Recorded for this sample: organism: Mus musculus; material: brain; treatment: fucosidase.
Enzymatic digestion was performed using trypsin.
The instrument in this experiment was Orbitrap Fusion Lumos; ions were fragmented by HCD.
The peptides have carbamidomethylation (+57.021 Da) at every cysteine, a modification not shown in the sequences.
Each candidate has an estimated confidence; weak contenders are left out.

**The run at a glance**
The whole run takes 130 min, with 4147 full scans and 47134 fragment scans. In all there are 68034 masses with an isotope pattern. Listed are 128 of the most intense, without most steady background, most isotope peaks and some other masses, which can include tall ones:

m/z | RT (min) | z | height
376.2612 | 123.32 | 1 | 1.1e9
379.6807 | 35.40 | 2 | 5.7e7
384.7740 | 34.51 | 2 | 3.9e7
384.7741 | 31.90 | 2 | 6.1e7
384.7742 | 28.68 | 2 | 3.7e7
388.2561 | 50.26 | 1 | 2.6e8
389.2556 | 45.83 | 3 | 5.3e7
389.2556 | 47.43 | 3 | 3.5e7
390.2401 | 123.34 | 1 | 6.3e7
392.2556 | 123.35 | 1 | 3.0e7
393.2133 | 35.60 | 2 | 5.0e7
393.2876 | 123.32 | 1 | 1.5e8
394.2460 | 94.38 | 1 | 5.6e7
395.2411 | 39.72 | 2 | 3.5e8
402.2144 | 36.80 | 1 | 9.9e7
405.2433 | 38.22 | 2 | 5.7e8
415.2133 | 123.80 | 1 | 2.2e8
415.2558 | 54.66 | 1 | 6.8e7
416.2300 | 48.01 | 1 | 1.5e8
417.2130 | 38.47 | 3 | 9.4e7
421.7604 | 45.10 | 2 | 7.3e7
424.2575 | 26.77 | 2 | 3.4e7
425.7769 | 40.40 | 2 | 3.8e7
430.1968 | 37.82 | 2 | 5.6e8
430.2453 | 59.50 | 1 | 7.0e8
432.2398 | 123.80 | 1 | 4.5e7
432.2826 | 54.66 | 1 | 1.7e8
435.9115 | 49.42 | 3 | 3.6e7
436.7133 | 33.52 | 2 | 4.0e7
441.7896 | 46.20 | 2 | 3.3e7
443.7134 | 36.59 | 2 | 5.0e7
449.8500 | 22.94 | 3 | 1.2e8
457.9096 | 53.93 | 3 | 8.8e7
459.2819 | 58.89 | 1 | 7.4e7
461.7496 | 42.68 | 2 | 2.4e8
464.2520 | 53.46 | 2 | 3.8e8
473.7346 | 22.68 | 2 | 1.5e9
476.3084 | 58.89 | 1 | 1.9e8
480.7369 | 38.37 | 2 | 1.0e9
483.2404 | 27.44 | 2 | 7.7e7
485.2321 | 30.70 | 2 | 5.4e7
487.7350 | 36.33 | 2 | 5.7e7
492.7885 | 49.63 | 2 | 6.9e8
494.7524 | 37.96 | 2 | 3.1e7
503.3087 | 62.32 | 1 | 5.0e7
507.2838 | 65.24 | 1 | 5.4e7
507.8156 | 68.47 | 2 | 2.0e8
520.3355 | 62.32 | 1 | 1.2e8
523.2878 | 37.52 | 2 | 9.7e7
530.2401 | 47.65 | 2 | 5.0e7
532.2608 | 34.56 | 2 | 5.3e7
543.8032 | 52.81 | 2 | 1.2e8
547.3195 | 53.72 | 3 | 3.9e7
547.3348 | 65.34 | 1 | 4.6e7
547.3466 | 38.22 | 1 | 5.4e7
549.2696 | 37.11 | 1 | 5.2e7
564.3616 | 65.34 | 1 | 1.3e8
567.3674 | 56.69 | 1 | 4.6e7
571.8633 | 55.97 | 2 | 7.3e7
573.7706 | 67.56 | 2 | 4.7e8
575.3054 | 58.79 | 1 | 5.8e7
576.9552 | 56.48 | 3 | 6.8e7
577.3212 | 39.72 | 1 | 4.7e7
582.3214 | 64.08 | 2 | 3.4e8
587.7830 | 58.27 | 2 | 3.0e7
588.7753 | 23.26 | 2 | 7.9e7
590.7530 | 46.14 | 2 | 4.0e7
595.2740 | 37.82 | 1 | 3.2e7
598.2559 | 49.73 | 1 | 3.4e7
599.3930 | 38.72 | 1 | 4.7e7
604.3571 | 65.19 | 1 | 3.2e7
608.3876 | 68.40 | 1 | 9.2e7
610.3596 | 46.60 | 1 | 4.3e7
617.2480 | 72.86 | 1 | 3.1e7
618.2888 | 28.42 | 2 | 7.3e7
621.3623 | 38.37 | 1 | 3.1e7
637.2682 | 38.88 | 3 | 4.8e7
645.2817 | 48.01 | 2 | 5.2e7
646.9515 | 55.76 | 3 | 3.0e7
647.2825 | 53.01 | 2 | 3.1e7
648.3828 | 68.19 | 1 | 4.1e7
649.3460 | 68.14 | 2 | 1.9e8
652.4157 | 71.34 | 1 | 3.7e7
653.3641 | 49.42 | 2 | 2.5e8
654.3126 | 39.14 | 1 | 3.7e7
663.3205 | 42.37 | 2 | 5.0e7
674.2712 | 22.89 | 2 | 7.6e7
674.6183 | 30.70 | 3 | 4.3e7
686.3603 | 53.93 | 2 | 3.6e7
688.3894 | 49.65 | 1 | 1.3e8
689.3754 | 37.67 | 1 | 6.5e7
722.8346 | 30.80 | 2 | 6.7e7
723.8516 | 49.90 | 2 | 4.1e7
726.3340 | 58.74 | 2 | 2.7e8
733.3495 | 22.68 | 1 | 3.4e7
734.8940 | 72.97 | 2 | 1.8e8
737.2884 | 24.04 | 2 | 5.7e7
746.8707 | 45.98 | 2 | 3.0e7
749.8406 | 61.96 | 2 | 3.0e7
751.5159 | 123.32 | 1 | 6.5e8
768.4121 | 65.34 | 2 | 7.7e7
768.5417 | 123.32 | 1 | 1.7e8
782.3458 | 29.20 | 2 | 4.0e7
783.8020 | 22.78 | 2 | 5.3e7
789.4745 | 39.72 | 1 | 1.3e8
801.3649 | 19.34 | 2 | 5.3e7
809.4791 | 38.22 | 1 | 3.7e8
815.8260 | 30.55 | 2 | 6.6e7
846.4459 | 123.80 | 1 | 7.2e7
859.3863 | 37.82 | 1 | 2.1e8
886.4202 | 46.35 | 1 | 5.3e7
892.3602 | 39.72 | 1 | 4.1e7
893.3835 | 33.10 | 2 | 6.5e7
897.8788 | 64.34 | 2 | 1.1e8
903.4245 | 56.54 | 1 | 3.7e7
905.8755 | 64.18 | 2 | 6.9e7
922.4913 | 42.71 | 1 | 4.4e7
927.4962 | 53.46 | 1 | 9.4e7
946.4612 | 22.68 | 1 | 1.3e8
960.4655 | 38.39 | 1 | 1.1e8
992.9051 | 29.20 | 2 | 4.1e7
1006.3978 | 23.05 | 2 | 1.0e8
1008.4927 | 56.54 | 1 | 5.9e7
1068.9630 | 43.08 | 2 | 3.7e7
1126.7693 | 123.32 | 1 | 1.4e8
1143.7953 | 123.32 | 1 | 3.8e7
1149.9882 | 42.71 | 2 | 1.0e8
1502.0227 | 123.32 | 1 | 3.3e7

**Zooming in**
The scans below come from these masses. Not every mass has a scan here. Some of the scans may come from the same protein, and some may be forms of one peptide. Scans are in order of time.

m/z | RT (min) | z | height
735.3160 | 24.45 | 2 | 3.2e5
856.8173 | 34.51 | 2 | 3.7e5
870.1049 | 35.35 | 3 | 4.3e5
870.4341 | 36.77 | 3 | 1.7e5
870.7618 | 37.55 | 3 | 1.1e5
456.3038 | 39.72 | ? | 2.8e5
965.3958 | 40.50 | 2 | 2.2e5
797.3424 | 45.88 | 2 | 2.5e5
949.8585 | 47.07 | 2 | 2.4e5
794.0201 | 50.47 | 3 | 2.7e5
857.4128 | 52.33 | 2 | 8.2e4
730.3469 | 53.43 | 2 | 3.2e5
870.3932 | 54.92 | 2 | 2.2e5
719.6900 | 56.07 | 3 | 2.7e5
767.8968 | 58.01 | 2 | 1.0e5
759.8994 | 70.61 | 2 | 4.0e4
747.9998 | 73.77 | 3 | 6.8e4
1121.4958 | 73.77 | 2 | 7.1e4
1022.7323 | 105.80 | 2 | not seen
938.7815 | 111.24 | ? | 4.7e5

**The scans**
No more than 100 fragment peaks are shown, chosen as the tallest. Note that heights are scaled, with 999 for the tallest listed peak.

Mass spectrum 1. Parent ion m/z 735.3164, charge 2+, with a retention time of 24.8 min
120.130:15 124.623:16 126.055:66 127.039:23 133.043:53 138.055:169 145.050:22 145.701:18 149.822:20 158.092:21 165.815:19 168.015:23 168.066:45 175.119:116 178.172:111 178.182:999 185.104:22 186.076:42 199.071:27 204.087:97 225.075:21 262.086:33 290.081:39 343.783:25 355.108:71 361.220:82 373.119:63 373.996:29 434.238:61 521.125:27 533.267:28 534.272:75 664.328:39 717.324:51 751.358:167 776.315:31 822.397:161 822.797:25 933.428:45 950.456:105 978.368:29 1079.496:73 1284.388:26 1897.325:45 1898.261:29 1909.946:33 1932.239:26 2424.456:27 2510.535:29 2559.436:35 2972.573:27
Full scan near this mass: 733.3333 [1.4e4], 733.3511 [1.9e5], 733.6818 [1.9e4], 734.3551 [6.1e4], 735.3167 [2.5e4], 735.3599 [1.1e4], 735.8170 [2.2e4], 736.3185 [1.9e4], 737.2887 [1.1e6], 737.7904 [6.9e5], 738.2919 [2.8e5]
Fragment annotation: 175.119: y1, 434.238: y4, 664.328: y6, 751.358: y7, 822.397: y8, 950.456: y9, 1079.496: y10, 158.092: y1-NH3, 933.428: y9-NH3, 373.119: b3-H2O, 133.043: immonium C(cam)
Best hit: ETCEQASTESATR - very high, 99%
From: DDB1- and CUL4-associated factor 6 (Dcaf6, Q9DC22)

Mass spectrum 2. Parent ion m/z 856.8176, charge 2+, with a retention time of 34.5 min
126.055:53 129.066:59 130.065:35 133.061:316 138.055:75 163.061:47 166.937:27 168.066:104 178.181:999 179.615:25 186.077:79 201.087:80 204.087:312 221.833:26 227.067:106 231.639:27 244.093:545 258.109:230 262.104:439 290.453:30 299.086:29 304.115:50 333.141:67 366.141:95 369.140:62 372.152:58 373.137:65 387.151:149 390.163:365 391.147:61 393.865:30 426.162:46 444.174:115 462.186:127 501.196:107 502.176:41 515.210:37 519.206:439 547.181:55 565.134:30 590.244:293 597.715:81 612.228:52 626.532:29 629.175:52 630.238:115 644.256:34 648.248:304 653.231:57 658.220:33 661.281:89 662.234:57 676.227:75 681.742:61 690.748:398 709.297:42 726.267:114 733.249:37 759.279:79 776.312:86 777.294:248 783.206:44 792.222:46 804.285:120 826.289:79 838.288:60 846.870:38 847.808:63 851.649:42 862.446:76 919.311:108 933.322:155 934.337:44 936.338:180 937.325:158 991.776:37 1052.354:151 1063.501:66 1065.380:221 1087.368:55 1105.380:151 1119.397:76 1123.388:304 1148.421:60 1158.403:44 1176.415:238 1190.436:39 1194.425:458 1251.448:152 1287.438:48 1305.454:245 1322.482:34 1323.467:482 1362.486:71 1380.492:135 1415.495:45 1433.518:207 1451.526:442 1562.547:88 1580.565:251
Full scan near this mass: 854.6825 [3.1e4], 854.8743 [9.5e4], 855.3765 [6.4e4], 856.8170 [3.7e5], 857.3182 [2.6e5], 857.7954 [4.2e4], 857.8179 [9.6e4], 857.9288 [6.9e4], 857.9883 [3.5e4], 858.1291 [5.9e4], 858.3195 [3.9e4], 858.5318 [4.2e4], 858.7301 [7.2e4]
Fragment annotation: 133.061: y1, 262.104: y2, 333.141: y3, 390.163: y4, 590.244: y6, 661.281: y7, 776.312: y8, 936.338: y9, 1065.380: y10, 1251.448: y12, 1322.482: y13, 304.115: b3, 391.147: b4, 462.186: b5, 519.206: b6, 648.248: b7, 777.294: b8, 937.325: b9, 1052.354: b10, 1123.388: b11, 1194.425: b12, 1323.467: b13, 1380.492: b14, 1451.526: b15, 1580.565: b16, 244.093: y2-H2O, 372.152: y4-H2O, 502.176: y5-NH3, 644.256: y7-NH3, 373.137: b4-H2O, 444.174: b5-H2O, 501.196: b6-H2O, 630.238: b7-H2O, 759.279: b8-H2O, 919.311: b9-H2O, 1105.380: b11-H2O, 1176.415: b12-H2O, 1305.454: b13-H2O, 1362.486: b14-H2O, 1433.518: b15-H2O, 1562.547: b16-H2O, 847.808: precursor-H2O^2, 129.066: int(AG), 201.087: int(AE), 258.109: int(AGE), 387.151: int(AGEE)
Best hit: TSDSAGEECDAAEGAEN - very high, 99%
From: 14-3-3 protein theta (Ywhaq, P68254)

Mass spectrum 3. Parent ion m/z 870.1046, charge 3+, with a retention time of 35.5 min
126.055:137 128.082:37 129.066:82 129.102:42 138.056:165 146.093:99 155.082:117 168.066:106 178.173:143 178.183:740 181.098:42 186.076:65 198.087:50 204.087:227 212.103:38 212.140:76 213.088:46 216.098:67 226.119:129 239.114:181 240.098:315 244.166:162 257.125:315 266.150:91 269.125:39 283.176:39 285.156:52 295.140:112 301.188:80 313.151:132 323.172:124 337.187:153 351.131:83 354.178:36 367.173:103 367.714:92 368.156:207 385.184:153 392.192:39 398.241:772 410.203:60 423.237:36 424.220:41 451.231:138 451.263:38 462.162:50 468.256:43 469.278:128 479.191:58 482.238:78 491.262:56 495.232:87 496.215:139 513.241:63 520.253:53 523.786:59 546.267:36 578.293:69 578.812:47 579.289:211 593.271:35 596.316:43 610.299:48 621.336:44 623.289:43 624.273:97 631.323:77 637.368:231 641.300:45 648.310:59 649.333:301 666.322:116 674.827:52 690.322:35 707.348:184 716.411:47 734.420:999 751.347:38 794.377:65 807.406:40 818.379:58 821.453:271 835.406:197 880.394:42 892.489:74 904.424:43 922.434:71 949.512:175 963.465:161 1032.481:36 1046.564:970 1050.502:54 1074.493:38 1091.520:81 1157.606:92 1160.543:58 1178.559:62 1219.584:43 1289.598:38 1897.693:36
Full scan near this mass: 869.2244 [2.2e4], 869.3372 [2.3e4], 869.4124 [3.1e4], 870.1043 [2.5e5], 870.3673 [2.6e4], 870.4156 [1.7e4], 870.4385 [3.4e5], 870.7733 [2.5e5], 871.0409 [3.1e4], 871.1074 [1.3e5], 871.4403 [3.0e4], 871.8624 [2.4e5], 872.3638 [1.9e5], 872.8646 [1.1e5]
Fragment annotation: 244.166: y2, 301.188: y3, 398.241: y4, 469.278: y5, 637.368: y7, 734.420: y8, 367.714: y8^2, 821.453: y9, 892.489: y10, 949.512: y11, 1046.564: y12, 523.786: y12^2, 216.098: b3, 313.151: b4, 410.203: b5, 666.322: b7, 794.377: b8, 922.434: b9, 1050.502: b10, 1178.559: b11, 129.102: y1-H2O, 283.176: y3-H2O, 1157.606: y13-NH3, 578.812: y13-H2O^2, 198.087: b3-H2O, 295.140: b4-H2O, 392.192: b5-H2O, 520.253: b6-H2O, 648.310: b7-H2O, 904.424: b9-H2O, 1032.481: b10-H2O, 1160.543: b11-H2O, 1289.598: b12-NH3, 285.156: a4, 129.066: int(GA), 155.082: int(PG), 226.119: int(PQ), 257.125: int(QQ), 266.150: int(PPA), 323.172: int(PPQ), 337.187: int(PPAA), 354.178: int(PQQ), 385.184: int(QQQ), 424.220: int(TPPQ), 451.231: int(PPQQ), 482.238: int(PQQQ), 491.262: int(PPAAPG), 513.241: int(QQQQ), 579.289: int(PPQQQ), 610.299: int(PQQQQ), 707.348: int(PPQQQQ)
Best hit: GGTPPQQQQQQQQQPGASPPAAPGPK - very high, 99%
From: Glutaminase kidney isoform, mitochondrial (Gls, D3Z7P3)

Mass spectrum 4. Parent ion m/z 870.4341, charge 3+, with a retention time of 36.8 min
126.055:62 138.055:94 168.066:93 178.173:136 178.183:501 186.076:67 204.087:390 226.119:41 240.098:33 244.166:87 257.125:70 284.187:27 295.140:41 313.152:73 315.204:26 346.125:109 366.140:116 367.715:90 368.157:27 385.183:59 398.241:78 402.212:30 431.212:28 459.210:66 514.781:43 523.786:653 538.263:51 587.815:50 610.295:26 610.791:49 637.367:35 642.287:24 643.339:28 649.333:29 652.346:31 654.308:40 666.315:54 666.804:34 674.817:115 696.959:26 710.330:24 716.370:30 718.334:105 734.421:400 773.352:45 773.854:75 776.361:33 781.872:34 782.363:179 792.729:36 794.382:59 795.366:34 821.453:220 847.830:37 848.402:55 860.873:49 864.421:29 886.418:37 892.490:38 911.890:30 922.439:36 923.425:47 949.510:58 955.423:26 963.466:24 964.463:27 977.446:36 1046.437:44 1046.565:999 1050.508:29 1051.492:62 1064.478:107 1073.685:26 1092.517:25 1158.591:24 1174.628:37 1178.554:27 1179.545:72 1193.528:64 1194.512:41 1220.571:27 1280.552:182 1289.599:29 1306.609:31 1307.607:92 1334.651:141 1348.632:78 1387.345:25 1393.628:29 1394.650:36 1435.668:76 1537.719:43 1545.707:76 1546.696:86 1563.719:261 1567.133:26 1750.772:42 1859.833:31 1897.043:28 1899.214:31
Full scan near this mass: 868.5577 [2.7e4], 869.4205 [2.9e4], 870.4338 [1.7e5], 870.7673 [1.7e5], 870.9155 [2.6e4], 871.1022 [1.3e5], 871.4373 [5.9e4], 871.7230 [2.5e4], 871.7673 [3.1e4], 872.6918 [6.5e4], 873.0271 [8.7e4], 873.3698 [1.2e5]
Fragment annotation: 244.166: y2, 398.241: y4, 637.367: y7, 734.421: y8, 367.715: y8^2, 821.453: y9, 892.490: y10, 949.510: y11, 1046.565: y12, 523.786: y12^2, 1174.628: y13, 587.815: y13^2, 313.152: b4, 538.263: b6, 666.315: b7, 794.382: b8, 923.425: b9, 1051.492: b10, 1179.545: b11, 1307.607: b12, 1435.668: b13, 1563.719: b14, 514.781: y12-H2O^2, 295.140: b4-H2O, 1289.599: b12-H2O, 1545.707: b14-H2O, 1546.696: b14-NH3, 864.421: precursor-H2O^3, 226.119: int(PQ), 257.125: int(QQ), 385.183: int(QQQ)
Best hit: GGTPPQQQQ(+0.98)QQQQQPGASPPAAPGPK - very low, 25%; alternatively GGTPPQQQQQQQ(+0.98)QQPGASPPAAPGPK - very low, 25%; alternatively GGTPPQQQQQ(+0.98)QQQQPGASPPAAPGPK - very low, 20%; alternatively GGTPPQQQQQQ(+0.98)QQQPGASPPAAPGPK - very low, 15%
From: Glutaminase kidney isoform, mitochondrial (Gls, D3Z7P3)

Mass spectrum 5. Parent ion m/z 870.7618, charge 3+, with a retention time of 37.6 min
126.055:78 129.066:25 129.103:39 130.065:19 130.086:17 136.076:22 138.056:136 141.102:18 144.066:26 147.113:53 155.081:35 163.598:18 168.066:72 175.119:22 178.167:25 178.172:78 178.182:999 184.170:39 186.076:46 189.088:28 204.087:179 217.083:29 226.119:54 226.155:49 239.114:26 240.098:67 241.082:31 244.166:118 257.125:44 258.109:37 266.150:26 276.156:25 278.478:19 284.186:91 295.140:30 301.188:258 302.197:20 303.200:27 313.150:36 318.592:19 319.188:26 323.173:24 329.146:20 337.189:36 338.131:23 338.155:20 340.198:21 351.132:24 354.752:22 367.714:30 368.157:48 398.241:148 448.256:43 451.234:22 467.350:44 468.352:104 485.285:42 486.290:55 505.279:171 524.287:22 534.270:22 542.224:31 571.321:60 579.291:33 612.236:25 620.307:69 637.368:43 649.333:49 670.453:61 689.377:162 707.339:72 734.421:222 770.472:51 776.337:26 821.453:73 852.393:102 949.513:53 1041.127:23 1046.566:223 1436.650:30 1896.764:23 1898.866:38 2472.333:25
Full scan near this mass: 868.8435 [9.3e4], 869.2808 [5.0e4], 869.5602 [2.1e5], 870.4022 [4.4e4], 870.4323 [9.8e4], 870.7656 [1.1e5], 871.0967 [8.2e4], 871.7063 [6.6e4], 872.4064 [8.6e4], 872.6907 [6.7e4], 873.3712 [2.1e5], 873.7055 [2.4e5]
Fragment annotation: -
Best hit: unassigned

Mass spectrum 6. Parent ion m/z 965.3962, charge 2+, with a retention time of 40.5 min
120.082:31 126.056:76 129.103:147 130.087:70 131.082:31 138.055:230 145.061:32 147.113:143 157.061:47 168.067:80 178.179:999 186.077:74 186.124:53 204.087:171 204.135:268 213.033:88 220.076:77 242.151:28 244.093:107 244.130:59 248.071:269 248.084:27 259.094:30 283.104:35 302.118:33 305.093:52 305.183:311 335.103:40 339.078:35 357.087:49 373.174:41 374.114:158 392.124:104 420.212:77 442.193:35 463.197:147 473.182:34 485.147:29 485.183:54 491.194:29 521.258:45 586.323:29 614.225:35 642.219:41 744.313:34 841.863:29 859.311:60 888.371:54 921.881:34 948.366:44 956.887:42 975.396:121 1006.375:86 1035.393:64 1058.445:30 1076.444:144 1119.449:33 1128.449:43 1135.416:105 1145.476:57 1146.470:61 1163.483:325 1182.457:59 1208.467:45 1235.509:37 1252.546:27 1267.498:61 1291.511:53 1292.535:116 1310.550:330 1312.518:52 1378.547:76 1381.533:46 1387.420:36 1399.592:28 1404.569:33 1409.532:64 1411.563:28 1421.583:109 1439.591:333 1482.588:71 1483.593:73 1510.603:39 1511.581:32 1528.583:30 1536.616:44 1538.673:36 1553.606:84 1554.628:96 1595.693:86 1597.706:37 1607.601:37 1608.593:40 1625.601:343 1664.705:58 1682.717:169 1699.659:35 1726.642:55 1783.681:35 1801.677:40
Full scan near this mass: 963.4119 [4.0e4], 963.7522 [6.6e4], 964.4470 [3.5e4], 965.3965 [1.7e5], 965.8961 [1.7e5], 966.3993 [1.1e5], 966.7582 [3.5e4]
Fragment annotation: -
Best hit: none found

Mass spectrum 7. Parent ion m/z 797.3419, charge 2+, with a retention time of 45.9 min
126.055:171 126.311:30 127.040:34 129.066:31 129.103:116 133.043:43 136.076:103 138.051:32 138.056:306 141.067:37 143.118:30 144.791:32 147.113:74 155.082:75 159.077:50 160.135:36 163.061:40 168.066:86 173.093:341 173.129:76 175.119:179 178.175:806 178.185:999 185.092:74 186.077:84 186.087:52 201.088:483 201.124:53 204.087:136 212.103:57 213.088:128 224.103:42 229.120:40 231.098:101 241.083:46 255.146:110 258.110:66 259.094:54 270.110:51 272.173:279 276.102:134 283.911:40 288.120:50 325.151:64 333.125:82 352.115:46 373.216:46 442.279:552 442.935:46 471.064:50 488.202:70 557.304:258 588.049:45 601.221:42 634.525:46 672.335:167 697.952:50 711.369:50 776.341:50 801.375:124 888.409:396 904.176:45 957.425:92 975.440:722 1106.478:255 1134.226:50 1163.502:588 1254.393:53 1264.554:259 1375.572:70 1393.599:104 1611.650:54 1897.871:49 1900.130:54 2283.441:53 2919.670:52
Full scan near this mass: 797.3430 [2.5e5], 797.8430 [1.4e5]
Fragment annotation: 175.119: y1, 272.173: y2, 442.279: y4, 557.304: y5, 672.335: y6, 801.375: y7, 888.409: y8, 975.440: y9, 1106.478: y10, 1163.502: y11, 1264.554: y12, 1393.599: y13, 201.088: b2, 488.202: b5, 255.146: y2-NH3, 957.425: y9-H2O, 1375.572: y13-H2O, 173.093: a2, 141.067: int(TG-H2O), 159.077: int(TG), 213.088: int(ET-H2O), 231.098: int(ET), 241.083: int(EE-H2O), 259.094: int(EE), 270.110: int(ETG-H2O), 276.102: int(GMS), 288.120: int(ETG)
Best hit: AEETGMSSEDDGLPR - very high, 99%
From: Capping protein inhibiting regulator of actin like (Cracdl, E9Q3M9)

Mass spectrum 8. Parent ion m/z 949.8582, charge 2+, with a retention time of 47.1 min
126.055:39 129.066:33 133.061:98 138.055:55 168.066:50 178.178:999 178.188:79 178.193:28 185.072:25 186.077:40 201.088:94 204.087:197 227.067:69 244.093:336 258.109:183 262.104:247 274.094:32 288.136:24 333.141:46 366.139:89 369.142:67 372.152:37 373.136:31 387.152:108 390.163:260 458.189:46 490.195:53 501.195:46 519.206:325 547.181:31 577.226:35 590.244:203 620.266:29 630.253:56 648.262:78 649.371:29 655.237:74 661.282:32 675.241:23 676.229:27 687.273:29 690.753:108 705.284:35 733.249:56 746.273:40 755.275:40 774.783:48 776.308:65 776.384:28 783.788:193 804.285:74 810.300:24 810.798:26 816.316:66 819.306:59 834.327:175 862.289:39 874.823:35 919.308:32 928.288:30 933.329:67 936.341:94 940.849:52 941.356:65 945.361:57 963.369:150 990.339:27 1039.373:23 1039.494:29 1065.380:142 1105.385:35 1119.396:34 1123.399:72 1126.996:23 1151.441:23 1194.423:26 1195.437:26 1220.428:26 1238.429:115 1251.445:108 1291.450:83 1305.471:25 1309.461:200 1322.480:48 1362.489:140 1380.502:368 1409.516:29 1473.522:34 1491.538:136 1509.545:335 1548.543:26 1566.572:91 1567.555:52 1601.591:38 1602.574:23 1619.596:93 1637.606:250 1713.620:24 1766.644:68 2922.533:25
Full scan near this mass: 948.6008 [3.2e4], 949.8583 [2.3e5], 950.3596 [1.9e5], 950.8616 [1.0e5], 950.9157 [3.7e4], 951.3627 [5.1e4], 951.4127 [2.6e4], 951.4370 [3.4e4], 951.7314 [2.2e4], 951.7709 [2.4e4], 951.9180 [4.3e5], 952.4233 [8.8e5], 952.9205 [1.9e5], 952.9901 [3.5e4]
Compared with scan 2, the neutral mass is about 186.08 Da heavier. Shared peaks include scan 2's y4, y6, y7, y8, y9, y10, y12 and y13. Shifted by that mass: scan 2's b3 to 490.195 (b4 here), b4 to 577.226 (b5 here), b5 to 648.262 (b6 here), b6 to 705.284 (b7 here), b7 to 834.327 (b8 here).
Fragment annotation: 133.061: y1, 262.104: y2, 333.141: y3, 390.163: y4, 519.206: y5, 590.244: y6, 661.282: y7, 776.308: y8, 936.341: y9, 1065.380: y10, 1194.423: y11, 1251.445: y12, 1322.480: y13, 1409.516: y14, 288.136: b2, 490.195: b4, 577.226: b5, 648.262: b6, 705.284: b7, 834.327: b8, 963.369: b9, 1123.399: b10, 1238.429: b11, 1309.461: b12, 1380.502: b13, 1509.545: b14, 1566.572: b15, 1637.606: b16, 1766.644: b17, 244.093: y2-H2O, 372.152: y4-H2O, 373.136: y4-NH3, 501.195: y5-H2O, 919.308: y9-NH3, 630.253: b6-H2O, 687.273: b7-H2O, 816.316: b8-H2O, 945.361: b9-H2O, 1105.385: b10-H2O, 1220.428: b11-H2O, 1291.450: b12-H2O, 1362.489: b13-H2O, 1491.538: b14-H2O, 1619.596: b16-H2O, 620.266: a6, 940.849: precursor-H2O^2, 129.066: int(AG), 201.088: int(AE), 258.109: int(AGE), 387.152: int(AGEE), 941.356: precursor-H2O^2 13C
Best hit: WTSDSAGEECDAAEGAEN - high, 85%; alternatively TWSDSAGEECDAAEGAEN - very low, 15%
From: 14-3-3 protein theta (Ywhaq, P68254)

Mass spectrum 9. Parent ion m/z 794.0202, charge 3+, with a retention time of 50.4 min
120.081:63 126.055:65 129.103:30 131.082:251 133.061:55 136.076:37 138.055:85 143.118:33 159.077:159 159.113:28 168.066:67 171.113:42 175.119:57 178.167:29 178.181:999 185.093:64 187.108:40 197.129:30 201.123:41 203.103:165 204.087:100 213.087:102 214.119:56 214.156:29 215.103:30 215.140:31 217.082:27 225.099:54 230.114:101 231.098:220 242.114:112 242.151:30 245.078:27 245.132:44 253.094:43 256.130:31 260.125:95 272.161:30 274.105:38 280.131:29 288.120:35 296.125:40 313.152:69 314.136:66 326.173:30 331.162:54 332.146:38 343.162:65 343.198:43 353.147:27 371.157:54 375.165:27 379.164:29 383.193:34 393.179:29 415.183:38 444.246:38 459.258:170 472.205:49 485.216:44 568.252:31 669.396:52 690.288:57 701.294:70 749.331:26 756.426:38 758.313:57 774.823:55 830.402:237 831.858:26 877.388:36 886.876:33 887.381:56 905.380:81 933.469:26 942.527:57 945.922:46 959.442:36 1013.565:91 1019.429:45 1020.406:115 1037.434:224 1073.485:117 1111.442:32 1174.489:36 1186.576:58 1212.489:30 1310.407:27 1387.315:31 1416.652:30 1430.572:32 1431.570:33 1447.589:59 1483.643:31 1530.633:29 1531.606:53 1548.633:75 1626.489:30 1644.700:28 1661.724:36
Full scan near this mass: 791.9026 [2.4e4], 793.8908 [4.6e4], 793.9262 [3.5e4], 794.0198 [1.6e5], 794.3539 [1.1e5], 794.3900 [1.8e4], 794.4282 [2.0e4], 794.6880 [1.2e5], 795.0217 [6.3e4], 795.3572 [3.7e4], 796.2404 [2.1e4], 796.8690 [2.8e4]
Fragment annotation: 133.061: y1, 280.131: y2, 690.288: y6, 1037.434: y9, 1174.489: y10, 1447.589: y13, 1548.633: y14, 774.823: y14^2, 1661.724: y15, 945.922: y17^2, 159.077: b2, 260.125: b3, 1019.429: y9-H2O, 1020.406: y9-NH3, 1430.572: y13-NH3, 1530.633: y14-H2O, 1531.606: y14-NH3, 1644.700: y15-NH3, 886.876: y16-NH3^2, 242.114: b3-H2O, 371.157: b4-H2O, 472.205: b5-H2O, 131.082: a2, 274.105: int(ADS), 288.120: int(TAD), 313.152: int(TTQ-H2O), 314.136: int(TET-H2O), 331.162: int(TTQ), 332.146: int(TET), 343.198: int(TQL), 444.246: int(TTQL), 485.216: int(HPSY), 701.294: int(PSYHTD), 120.081: immonium F, 136.076: immonium Y, 887.381: y16-NH3^2 13C, 1431.570: y13-NH3 13C
Best hit: SATETTQLTADSHPSYHTDGFN - very high, 99%
From: DnaJ homolog subfamily C member 5 (Dnajc5, P60904)

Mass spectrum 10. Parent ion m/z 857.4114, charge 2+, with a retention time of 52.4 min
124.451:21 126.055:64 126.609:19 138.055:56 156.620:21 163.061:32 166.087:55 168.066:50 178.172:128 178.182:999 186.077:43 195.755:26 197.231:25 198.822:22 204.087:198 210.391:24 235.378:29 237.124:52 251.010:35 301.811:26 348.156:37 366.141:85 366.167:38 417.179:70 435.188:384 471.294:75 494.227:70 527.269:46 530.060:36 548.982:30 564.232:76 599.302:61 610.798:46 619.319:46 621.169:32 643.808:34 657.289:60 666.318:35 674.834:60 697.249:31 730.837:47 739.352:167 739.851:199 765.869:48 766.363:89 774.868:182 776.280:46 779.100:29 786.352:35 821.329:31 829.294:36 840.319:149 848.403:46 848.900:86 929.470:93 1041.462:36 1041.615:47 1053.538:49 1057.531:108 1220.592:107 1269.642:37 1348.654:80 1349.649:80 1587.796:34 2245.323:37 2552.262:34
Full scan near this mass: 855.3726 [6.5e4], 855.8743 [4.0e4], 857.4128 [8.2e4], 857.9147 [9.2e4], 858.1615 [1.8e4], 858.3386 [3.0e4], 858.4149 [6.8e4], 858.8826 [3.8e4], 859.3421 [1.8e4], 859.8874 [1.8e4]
Fragment annotation: 166.087: y1, 237.124: y2, 366.167: y3, 494.227: y4, 657.289: y5, 471.294: b4, 929.470: b8, 1057.531: b10, 1220.592: b11, 610.798: b11^2, 1348.654: b12, 674.834: b12^2, 739.352: b13^2, 774.868: b14^2, 348.156: y3-H2O, 666.318: b12-NH3^2, 730.837: b13-NH3^2, 765.869: b14-H2O^2, 766.363: b14-NH3^2, 848.403: precursor-H2O^2, 848.900: precursor-NH3^2, 739.851: b13^2 13C, 1349.649: b12 13C
Best hit: KQTIENSQGAYQEAF - very high, 99%
From: 14-3-3 protein theta (Ywhaq, P68254)

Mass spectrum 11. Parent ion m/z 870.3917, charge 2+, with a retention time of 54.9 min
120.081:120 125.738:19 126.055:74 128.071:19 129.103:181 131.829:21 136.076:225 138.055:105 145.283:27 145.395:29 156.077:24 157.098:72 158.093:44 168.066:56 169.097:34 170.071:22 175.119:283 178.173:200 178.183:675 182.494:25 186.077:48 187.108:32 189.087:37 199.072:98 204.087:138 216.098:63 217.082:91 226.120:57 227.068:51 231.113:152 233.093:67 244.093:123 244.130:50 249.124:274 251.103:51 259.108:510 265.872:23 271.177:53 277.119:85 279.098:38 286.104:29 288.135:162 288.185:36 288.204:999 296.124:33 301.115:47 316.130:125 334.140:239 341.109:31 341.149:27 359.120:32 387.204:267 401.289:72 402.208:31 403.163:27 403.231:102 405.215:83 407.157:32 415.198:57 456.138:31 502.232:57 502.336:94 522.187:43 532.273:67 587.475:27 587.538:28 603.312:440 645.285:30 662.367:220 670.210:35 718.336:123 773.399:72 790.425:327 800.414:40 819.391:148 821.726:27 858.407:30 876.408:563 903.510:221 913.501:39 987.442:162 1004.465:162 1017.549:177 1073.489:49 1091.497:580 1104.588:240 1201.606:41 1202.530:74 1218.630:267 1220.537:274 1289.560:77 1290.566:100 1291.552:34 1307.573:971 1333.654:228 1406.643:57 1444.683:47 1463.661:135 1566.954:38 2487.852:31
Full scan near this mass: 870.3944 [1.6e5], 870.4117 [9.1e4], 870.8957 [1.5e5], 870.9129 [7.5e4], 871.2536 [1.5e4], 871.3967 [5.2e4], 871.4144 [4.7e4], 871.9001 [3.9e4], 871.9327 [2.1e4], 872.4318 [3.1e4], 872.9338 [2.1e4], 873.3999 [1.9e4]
Fragment annotation: 175.119: y1, 288.204: y2, 403.231: y3, 532.273: y4, 603.312: y5, 718.336: y6, 819.391: y7, 876.408: y8, 1004.465: y9, 1091.497: y10, 1220.537: y11, 1307.573: y12, 1406.643: y13, 1463.661: y14, 277.119: b2, 334.140: b3, 158.093: y1-NH3, 271.177: y2-NH3, 987.442: y9-NH3, 1073.489: y10-H2O, 1202.530: y11-H2O, 1289.560: y12-H2O, 645.285: y12-H2O^2, 259.108: b2-H2O, 316.130: b3-H2O, 415.198: b4-H2O, 502.232: b5-H2O, 249.124: a2, 129.103: int(GV-CO), 157.098: int(GV), 169.097: int(VS-H2O), 187.108: int(VS), 189.087: int(SE-CO), 199.072: int(SE-H2O), 216.098: int(SQ), 217.082: int(SE), 226.120: int(GVS-H2O), 244.130: int(GVS), 120.081: immonium F, 1290.566: y12-H2O 13C
Best hit: EFGVSESQGTDAEDLR - very high, 99%
From: Transport and Golgi organization protein 1 homolog (Mia3, Q8BI84)

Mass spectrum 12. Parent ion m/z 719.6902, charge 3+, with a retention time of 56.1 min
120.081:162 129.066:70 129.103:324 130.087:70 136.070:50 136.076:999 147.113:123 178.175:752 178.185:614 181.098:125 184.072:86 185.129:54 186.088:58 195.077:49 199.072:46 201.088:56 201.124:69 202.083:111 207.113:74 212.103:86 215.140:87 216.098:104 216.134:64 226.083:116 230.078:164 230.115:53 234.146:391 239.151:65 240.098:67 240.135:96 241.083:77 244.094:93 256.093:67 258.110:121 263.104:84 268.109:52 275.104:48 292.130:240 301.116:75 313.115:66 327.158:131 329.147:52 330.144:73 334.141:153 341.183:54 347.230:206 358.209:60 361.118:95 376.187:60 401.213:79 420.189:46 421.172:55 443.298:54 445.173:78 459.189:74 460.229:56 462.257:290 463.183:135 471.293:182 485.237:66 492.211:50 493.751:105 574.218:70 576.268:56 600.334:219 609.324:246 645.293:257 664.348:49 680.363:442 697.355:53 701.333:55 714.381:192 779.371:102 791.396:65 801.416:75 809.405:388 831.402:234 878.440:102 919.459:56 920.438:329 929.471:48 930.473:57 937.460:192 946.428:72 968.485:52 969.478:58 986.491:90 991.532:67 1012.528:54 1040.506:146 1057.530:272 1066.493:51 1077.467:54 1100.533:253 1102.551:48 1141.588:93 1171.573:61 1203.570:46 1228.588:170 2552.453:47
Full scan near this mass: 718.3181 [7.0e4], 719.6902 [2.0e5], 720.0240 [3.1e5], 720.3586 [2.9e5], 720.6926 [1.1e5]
Compared with scan 10, this peptide measures about 443.24 Da heavier. Shared peaks include that scan's b4, b8 and b10. Moved by the same mass: scan 10's y1 to 609.324 (y5 here), y2 to 680.363 (y6 here), y3 to 809.405 (y7 here), y4 to 937.460 (y8 here), y5 to 1100.533 (y9 here).
Fragment annotation: 147.113: y1, 234.146: y2, 347.230: y3, 462.257: y4, 609.324: y5, 680.363: y6, 809.405: y7, 937.460: y8, 1100.533: y9, 1171.573: y10, 1228.588: y11, 779.371: y14^2, 358.209: b3, 471.293: b4, 600.334: b5, 714.381: b6, 801.416: b7, 401.213: b7^2, 929.471: b8, 986.491: b9, 493.751: b9^2, 1057.530: b10, 129.103: y1-H2O, 130.087: y1-NH3, 216.134: y2-H2O, 791.396: y7-H2O, 919.459: y8-H2O, 920.438: y8-NH3, 460.229: y8-H2O^2, 239.151: b2-H2O, 240.135: b2-NH3, 341.183: b3-NH3, 697.355: b6-NH3, 968.485: b9-H2O, 969.478: b9-NH3, 485.237: b9-NH3^2, 1040.506: b10-NH3, 1203.570: b11-NH3, 443.298: a4, 129.066: int(GA), 184.072: int(NS-H2O), 186.088: int(QG), 201.088: int(EA), 201.124: int(IS), 202.083: int(NS), 212.103: int(QT-H2O), 215.140: int(TI), 216.098: int(SQ), 226.083: int(EN-H2O), 230.115: int(QT), 240.098: int(QE-H2O), 244.094: int(EN), 258.110: int(QE), 263.104: int(FD), 292.130: int(YQ), 329.147: int(QEA), 330.144: int(NSQ), 334.141: int(AFD), 376.187: int(FDI), 420.189: int(QGAY), 421.172: int(YQE), 463.183: int(EAFD), 492.211: int(AYQE), 120.081: immonium F, 136.076: immonium Y, 930.473: b8 13C
Best hit: KQTIENSQGAYQEAFDISK - very high, 99%
From: 14-3-3 protein theta (Ywhaq, P68254)

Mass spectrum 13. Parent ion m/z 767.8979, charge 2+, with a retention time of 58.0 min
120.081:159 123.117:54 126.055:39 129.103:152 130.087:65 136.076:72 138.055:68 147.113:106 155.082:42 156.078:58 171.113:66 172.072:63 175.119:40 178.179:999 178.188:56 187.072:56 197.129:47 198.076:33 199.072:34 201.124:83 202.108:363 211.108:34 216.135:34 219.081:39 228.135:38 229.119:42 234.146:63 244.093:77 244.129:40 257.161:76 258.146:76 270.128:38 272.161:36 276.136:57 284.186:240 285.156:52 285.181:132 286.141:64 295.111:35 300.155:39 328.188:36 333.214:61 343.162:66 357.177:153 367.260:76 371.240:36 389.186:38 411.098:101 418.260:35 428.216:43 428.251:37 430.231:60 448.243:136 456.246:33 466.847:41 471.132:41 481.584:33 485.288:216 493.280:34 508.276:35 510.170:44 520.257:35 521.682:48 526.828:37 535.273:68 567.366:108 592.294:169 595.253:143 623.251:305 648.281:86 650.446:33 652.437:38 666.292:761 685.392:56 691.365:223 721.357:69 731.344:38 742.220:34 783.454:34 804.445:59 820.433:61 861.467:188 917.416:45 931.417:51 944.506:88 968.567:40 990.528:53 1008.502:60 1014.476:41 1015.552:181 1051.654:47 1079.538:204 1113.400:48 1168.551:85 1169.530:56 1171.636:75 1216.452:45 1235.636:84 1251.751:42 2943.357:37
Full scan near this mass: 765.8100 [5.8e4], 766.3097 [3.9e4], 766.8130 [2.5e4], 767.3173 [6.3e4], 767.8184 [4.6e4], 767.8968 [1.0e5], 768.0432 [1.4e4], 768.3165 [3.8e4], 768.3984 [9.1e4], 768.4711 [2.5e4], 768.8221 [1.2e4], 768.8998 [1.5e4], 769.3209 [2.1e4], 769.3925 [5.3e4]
Fragment annotation: 147.113: y1, 234.146: y2, 333.214: y3, 448.243: y4, 535.273: y5, 592.294: y6, 691.365: y7, 804.445: y8, 861.467: y9, 1008.502: y10, 1079.538: y11, 1235.636: y13, 187.072: b2, 300.155: b3, 357.177: b4, 456.246: b5, 731.344: b8, 129.103: y1-H2O, 130.087: y1-NH3, 216.135: y2-H2O, 430.231: y4-H2O, 944.506: y10-CH4SO, 1171.636: y13-CH4SO, 272.161: a3, 428.251: a5, 228.135: int(GVA), 244.129: int(VGS), 286.141: int(DIG), 389.186: int(AM(+15.99)GI)
Best hit: ADIGVAM(+15.99)GIVGSDVSK - very high, 99%
From: Sodium/potassium-transporting ATPase subunit alpha-1 (Atp1a1, Q8VDN2)

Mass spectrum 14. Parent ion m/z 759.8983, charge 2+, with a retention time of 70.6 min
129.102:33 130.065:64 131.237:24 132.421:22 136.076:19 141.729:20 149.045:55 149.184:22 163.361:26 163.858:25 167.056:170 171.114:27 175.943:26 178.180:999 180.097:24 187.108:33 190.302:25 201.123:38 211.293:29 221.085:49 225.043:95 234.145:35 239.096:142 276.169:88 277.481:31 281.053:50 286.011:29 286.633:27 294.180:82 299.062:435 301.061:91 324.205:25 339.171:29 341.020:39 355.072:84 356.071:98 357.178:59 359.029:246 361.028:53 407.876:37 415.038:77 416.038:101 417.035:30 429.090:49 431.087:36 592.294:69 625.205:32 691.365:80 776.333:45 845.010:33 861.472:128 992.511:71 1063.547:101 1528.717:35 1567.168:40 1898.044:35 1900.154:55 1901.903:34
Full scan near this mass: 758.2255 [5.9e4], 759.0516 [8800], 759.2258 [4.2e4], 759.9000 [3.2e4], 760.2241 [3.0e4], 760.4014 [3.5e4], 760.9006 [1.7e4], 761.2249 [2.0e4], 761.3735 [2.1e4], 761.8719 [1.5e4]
Relative to scan 13, this peptide measures about 16.00 Da lighter. The peaks in common include scan 13's b4, y2, y6, y7 and y9. Shifted by that mass: scan 13's y10 to 992.511, y11 to 1063.547.
Fragment annotation: 234.145: y2, 592.294: y6, 691.365: y7, 861.472: y9, 992.511: y10, 1063.547: y11, 357.178: b4, 129.102: y1-H2O, 339.171: b4-H2O
Best hit: ADIGVAMGIVGSDVSK - high, 90%
From: Sodium/potassium-transporting ATPase subunit alpha-1 (Atp1a1, Q8VDN2)

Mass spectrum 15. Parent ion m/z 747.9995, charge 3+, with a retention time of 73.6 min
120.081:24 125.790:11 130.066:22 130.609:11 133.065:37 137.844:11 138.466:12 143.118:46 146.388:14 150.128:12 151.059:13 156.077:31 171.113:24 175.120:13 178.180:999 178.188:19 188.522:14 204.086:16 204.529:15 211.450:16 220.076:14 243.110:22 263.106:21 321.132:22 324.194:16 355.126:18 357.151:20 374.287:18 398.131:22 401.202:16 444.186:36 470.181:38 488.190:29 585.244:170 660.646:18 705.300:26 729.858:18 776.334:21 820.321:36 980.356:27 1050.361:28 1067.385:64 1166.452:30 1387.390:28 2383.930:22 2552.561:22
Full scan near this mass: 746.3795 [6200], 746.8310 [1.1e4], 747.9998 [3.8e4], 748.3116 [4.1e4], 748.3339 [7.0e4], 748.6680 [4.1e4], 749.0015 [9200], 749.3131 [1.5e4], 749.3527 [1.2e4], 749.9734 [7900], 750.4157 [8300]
Fragment annotation: 156.077: y1, 243.110: y2, 357.151: y3, 444.186: y4, 705.300: y6, 820.321: y7, 980.356: y8, 1067.385: y9, 1166.452: y10, 171.113: b2, 1050.361: y9-NH3, 143.118: a2, 120.081: immonium F
Best hit: GILGYTEDQVVSCDFNSNSH - very high, 99%
From: Glyceraldehyde-3-phosphate dehydrogenase (Gapdh, P16858)

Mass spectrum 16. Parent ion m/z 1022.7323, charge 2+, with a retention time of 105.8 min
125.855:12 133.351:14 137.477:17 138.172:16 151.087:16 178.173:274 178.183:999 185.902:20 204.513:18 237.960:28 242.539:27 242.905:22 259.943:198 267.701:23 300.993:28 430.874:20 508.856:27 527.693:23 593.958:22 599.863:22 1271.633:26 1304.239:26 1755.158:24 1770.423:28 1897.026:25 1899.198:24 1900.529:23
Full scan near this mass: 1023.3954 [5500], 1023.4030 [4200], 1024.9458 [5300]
Fragment annotation: -
Best hit: unidentified

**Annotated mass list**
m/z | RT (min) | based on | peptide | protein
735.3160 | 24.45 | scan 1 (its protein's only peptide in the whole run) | ETCEQASTESATR | Dcaf6 (rests on one peptide)
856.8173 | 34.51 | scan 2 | TSDSAGEECDAAEGAEN | Ywhaq
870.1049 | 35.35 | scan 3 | GGTPPQQQQQQQQQPGASPPAAPGPK | Gls
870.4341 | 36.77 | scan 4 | GGTPPQQQQ(+0.98)QQQQQPGASPPAAPGPK (site uncertain) | Gls
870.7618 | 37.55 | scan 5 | unknown | -
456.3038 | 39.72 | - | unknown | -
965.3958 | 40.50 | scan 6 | unknown | -
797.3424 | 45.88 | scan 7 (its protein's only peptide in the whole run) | AEETGMSSEDDGLPR | Cracdl (rests on one peptide)
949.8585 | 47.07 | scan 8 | WTSDSAGEECDAAEGAEN | Ywhaq
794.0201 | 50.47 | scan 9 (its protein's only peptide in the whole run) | SATETTQLTADSHPSYHTDGFN | Dnajc5 (rests on one peptide)
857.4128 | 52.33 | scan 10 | KQTIENSQGAYQEAF | Ywhaq
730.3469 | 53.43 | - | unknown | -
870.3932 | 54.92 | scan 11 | EFGVSESQGTDAEDLR | Mia3
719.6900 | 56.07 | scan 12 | KQTIENSQGAYQEAFDISK | Ywhaq
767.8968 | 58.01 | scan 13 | ADIGVAM(+15.99)GIVGSDVSK | Atp1a1
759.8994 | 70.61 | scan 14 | ADIGVAMGIVGSDVSK | Atp1a1
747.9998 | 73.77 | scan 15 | GILGYTEDQVVSCDFNSNSH | Gapdh
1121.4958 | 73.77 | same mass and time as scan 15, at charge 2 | GILGYTEDQVVSCDFNSNSH | Gapdh
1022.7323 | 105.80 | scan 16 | unknown | -
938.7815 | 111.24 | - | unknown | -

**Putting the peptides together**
- Scans 2, 8, 10 and 12: 4 peptides of 14-3-3 protein theta (Ywhaq, P68254). These scans cover residues 139-157 and 228-245 of its 245 residues.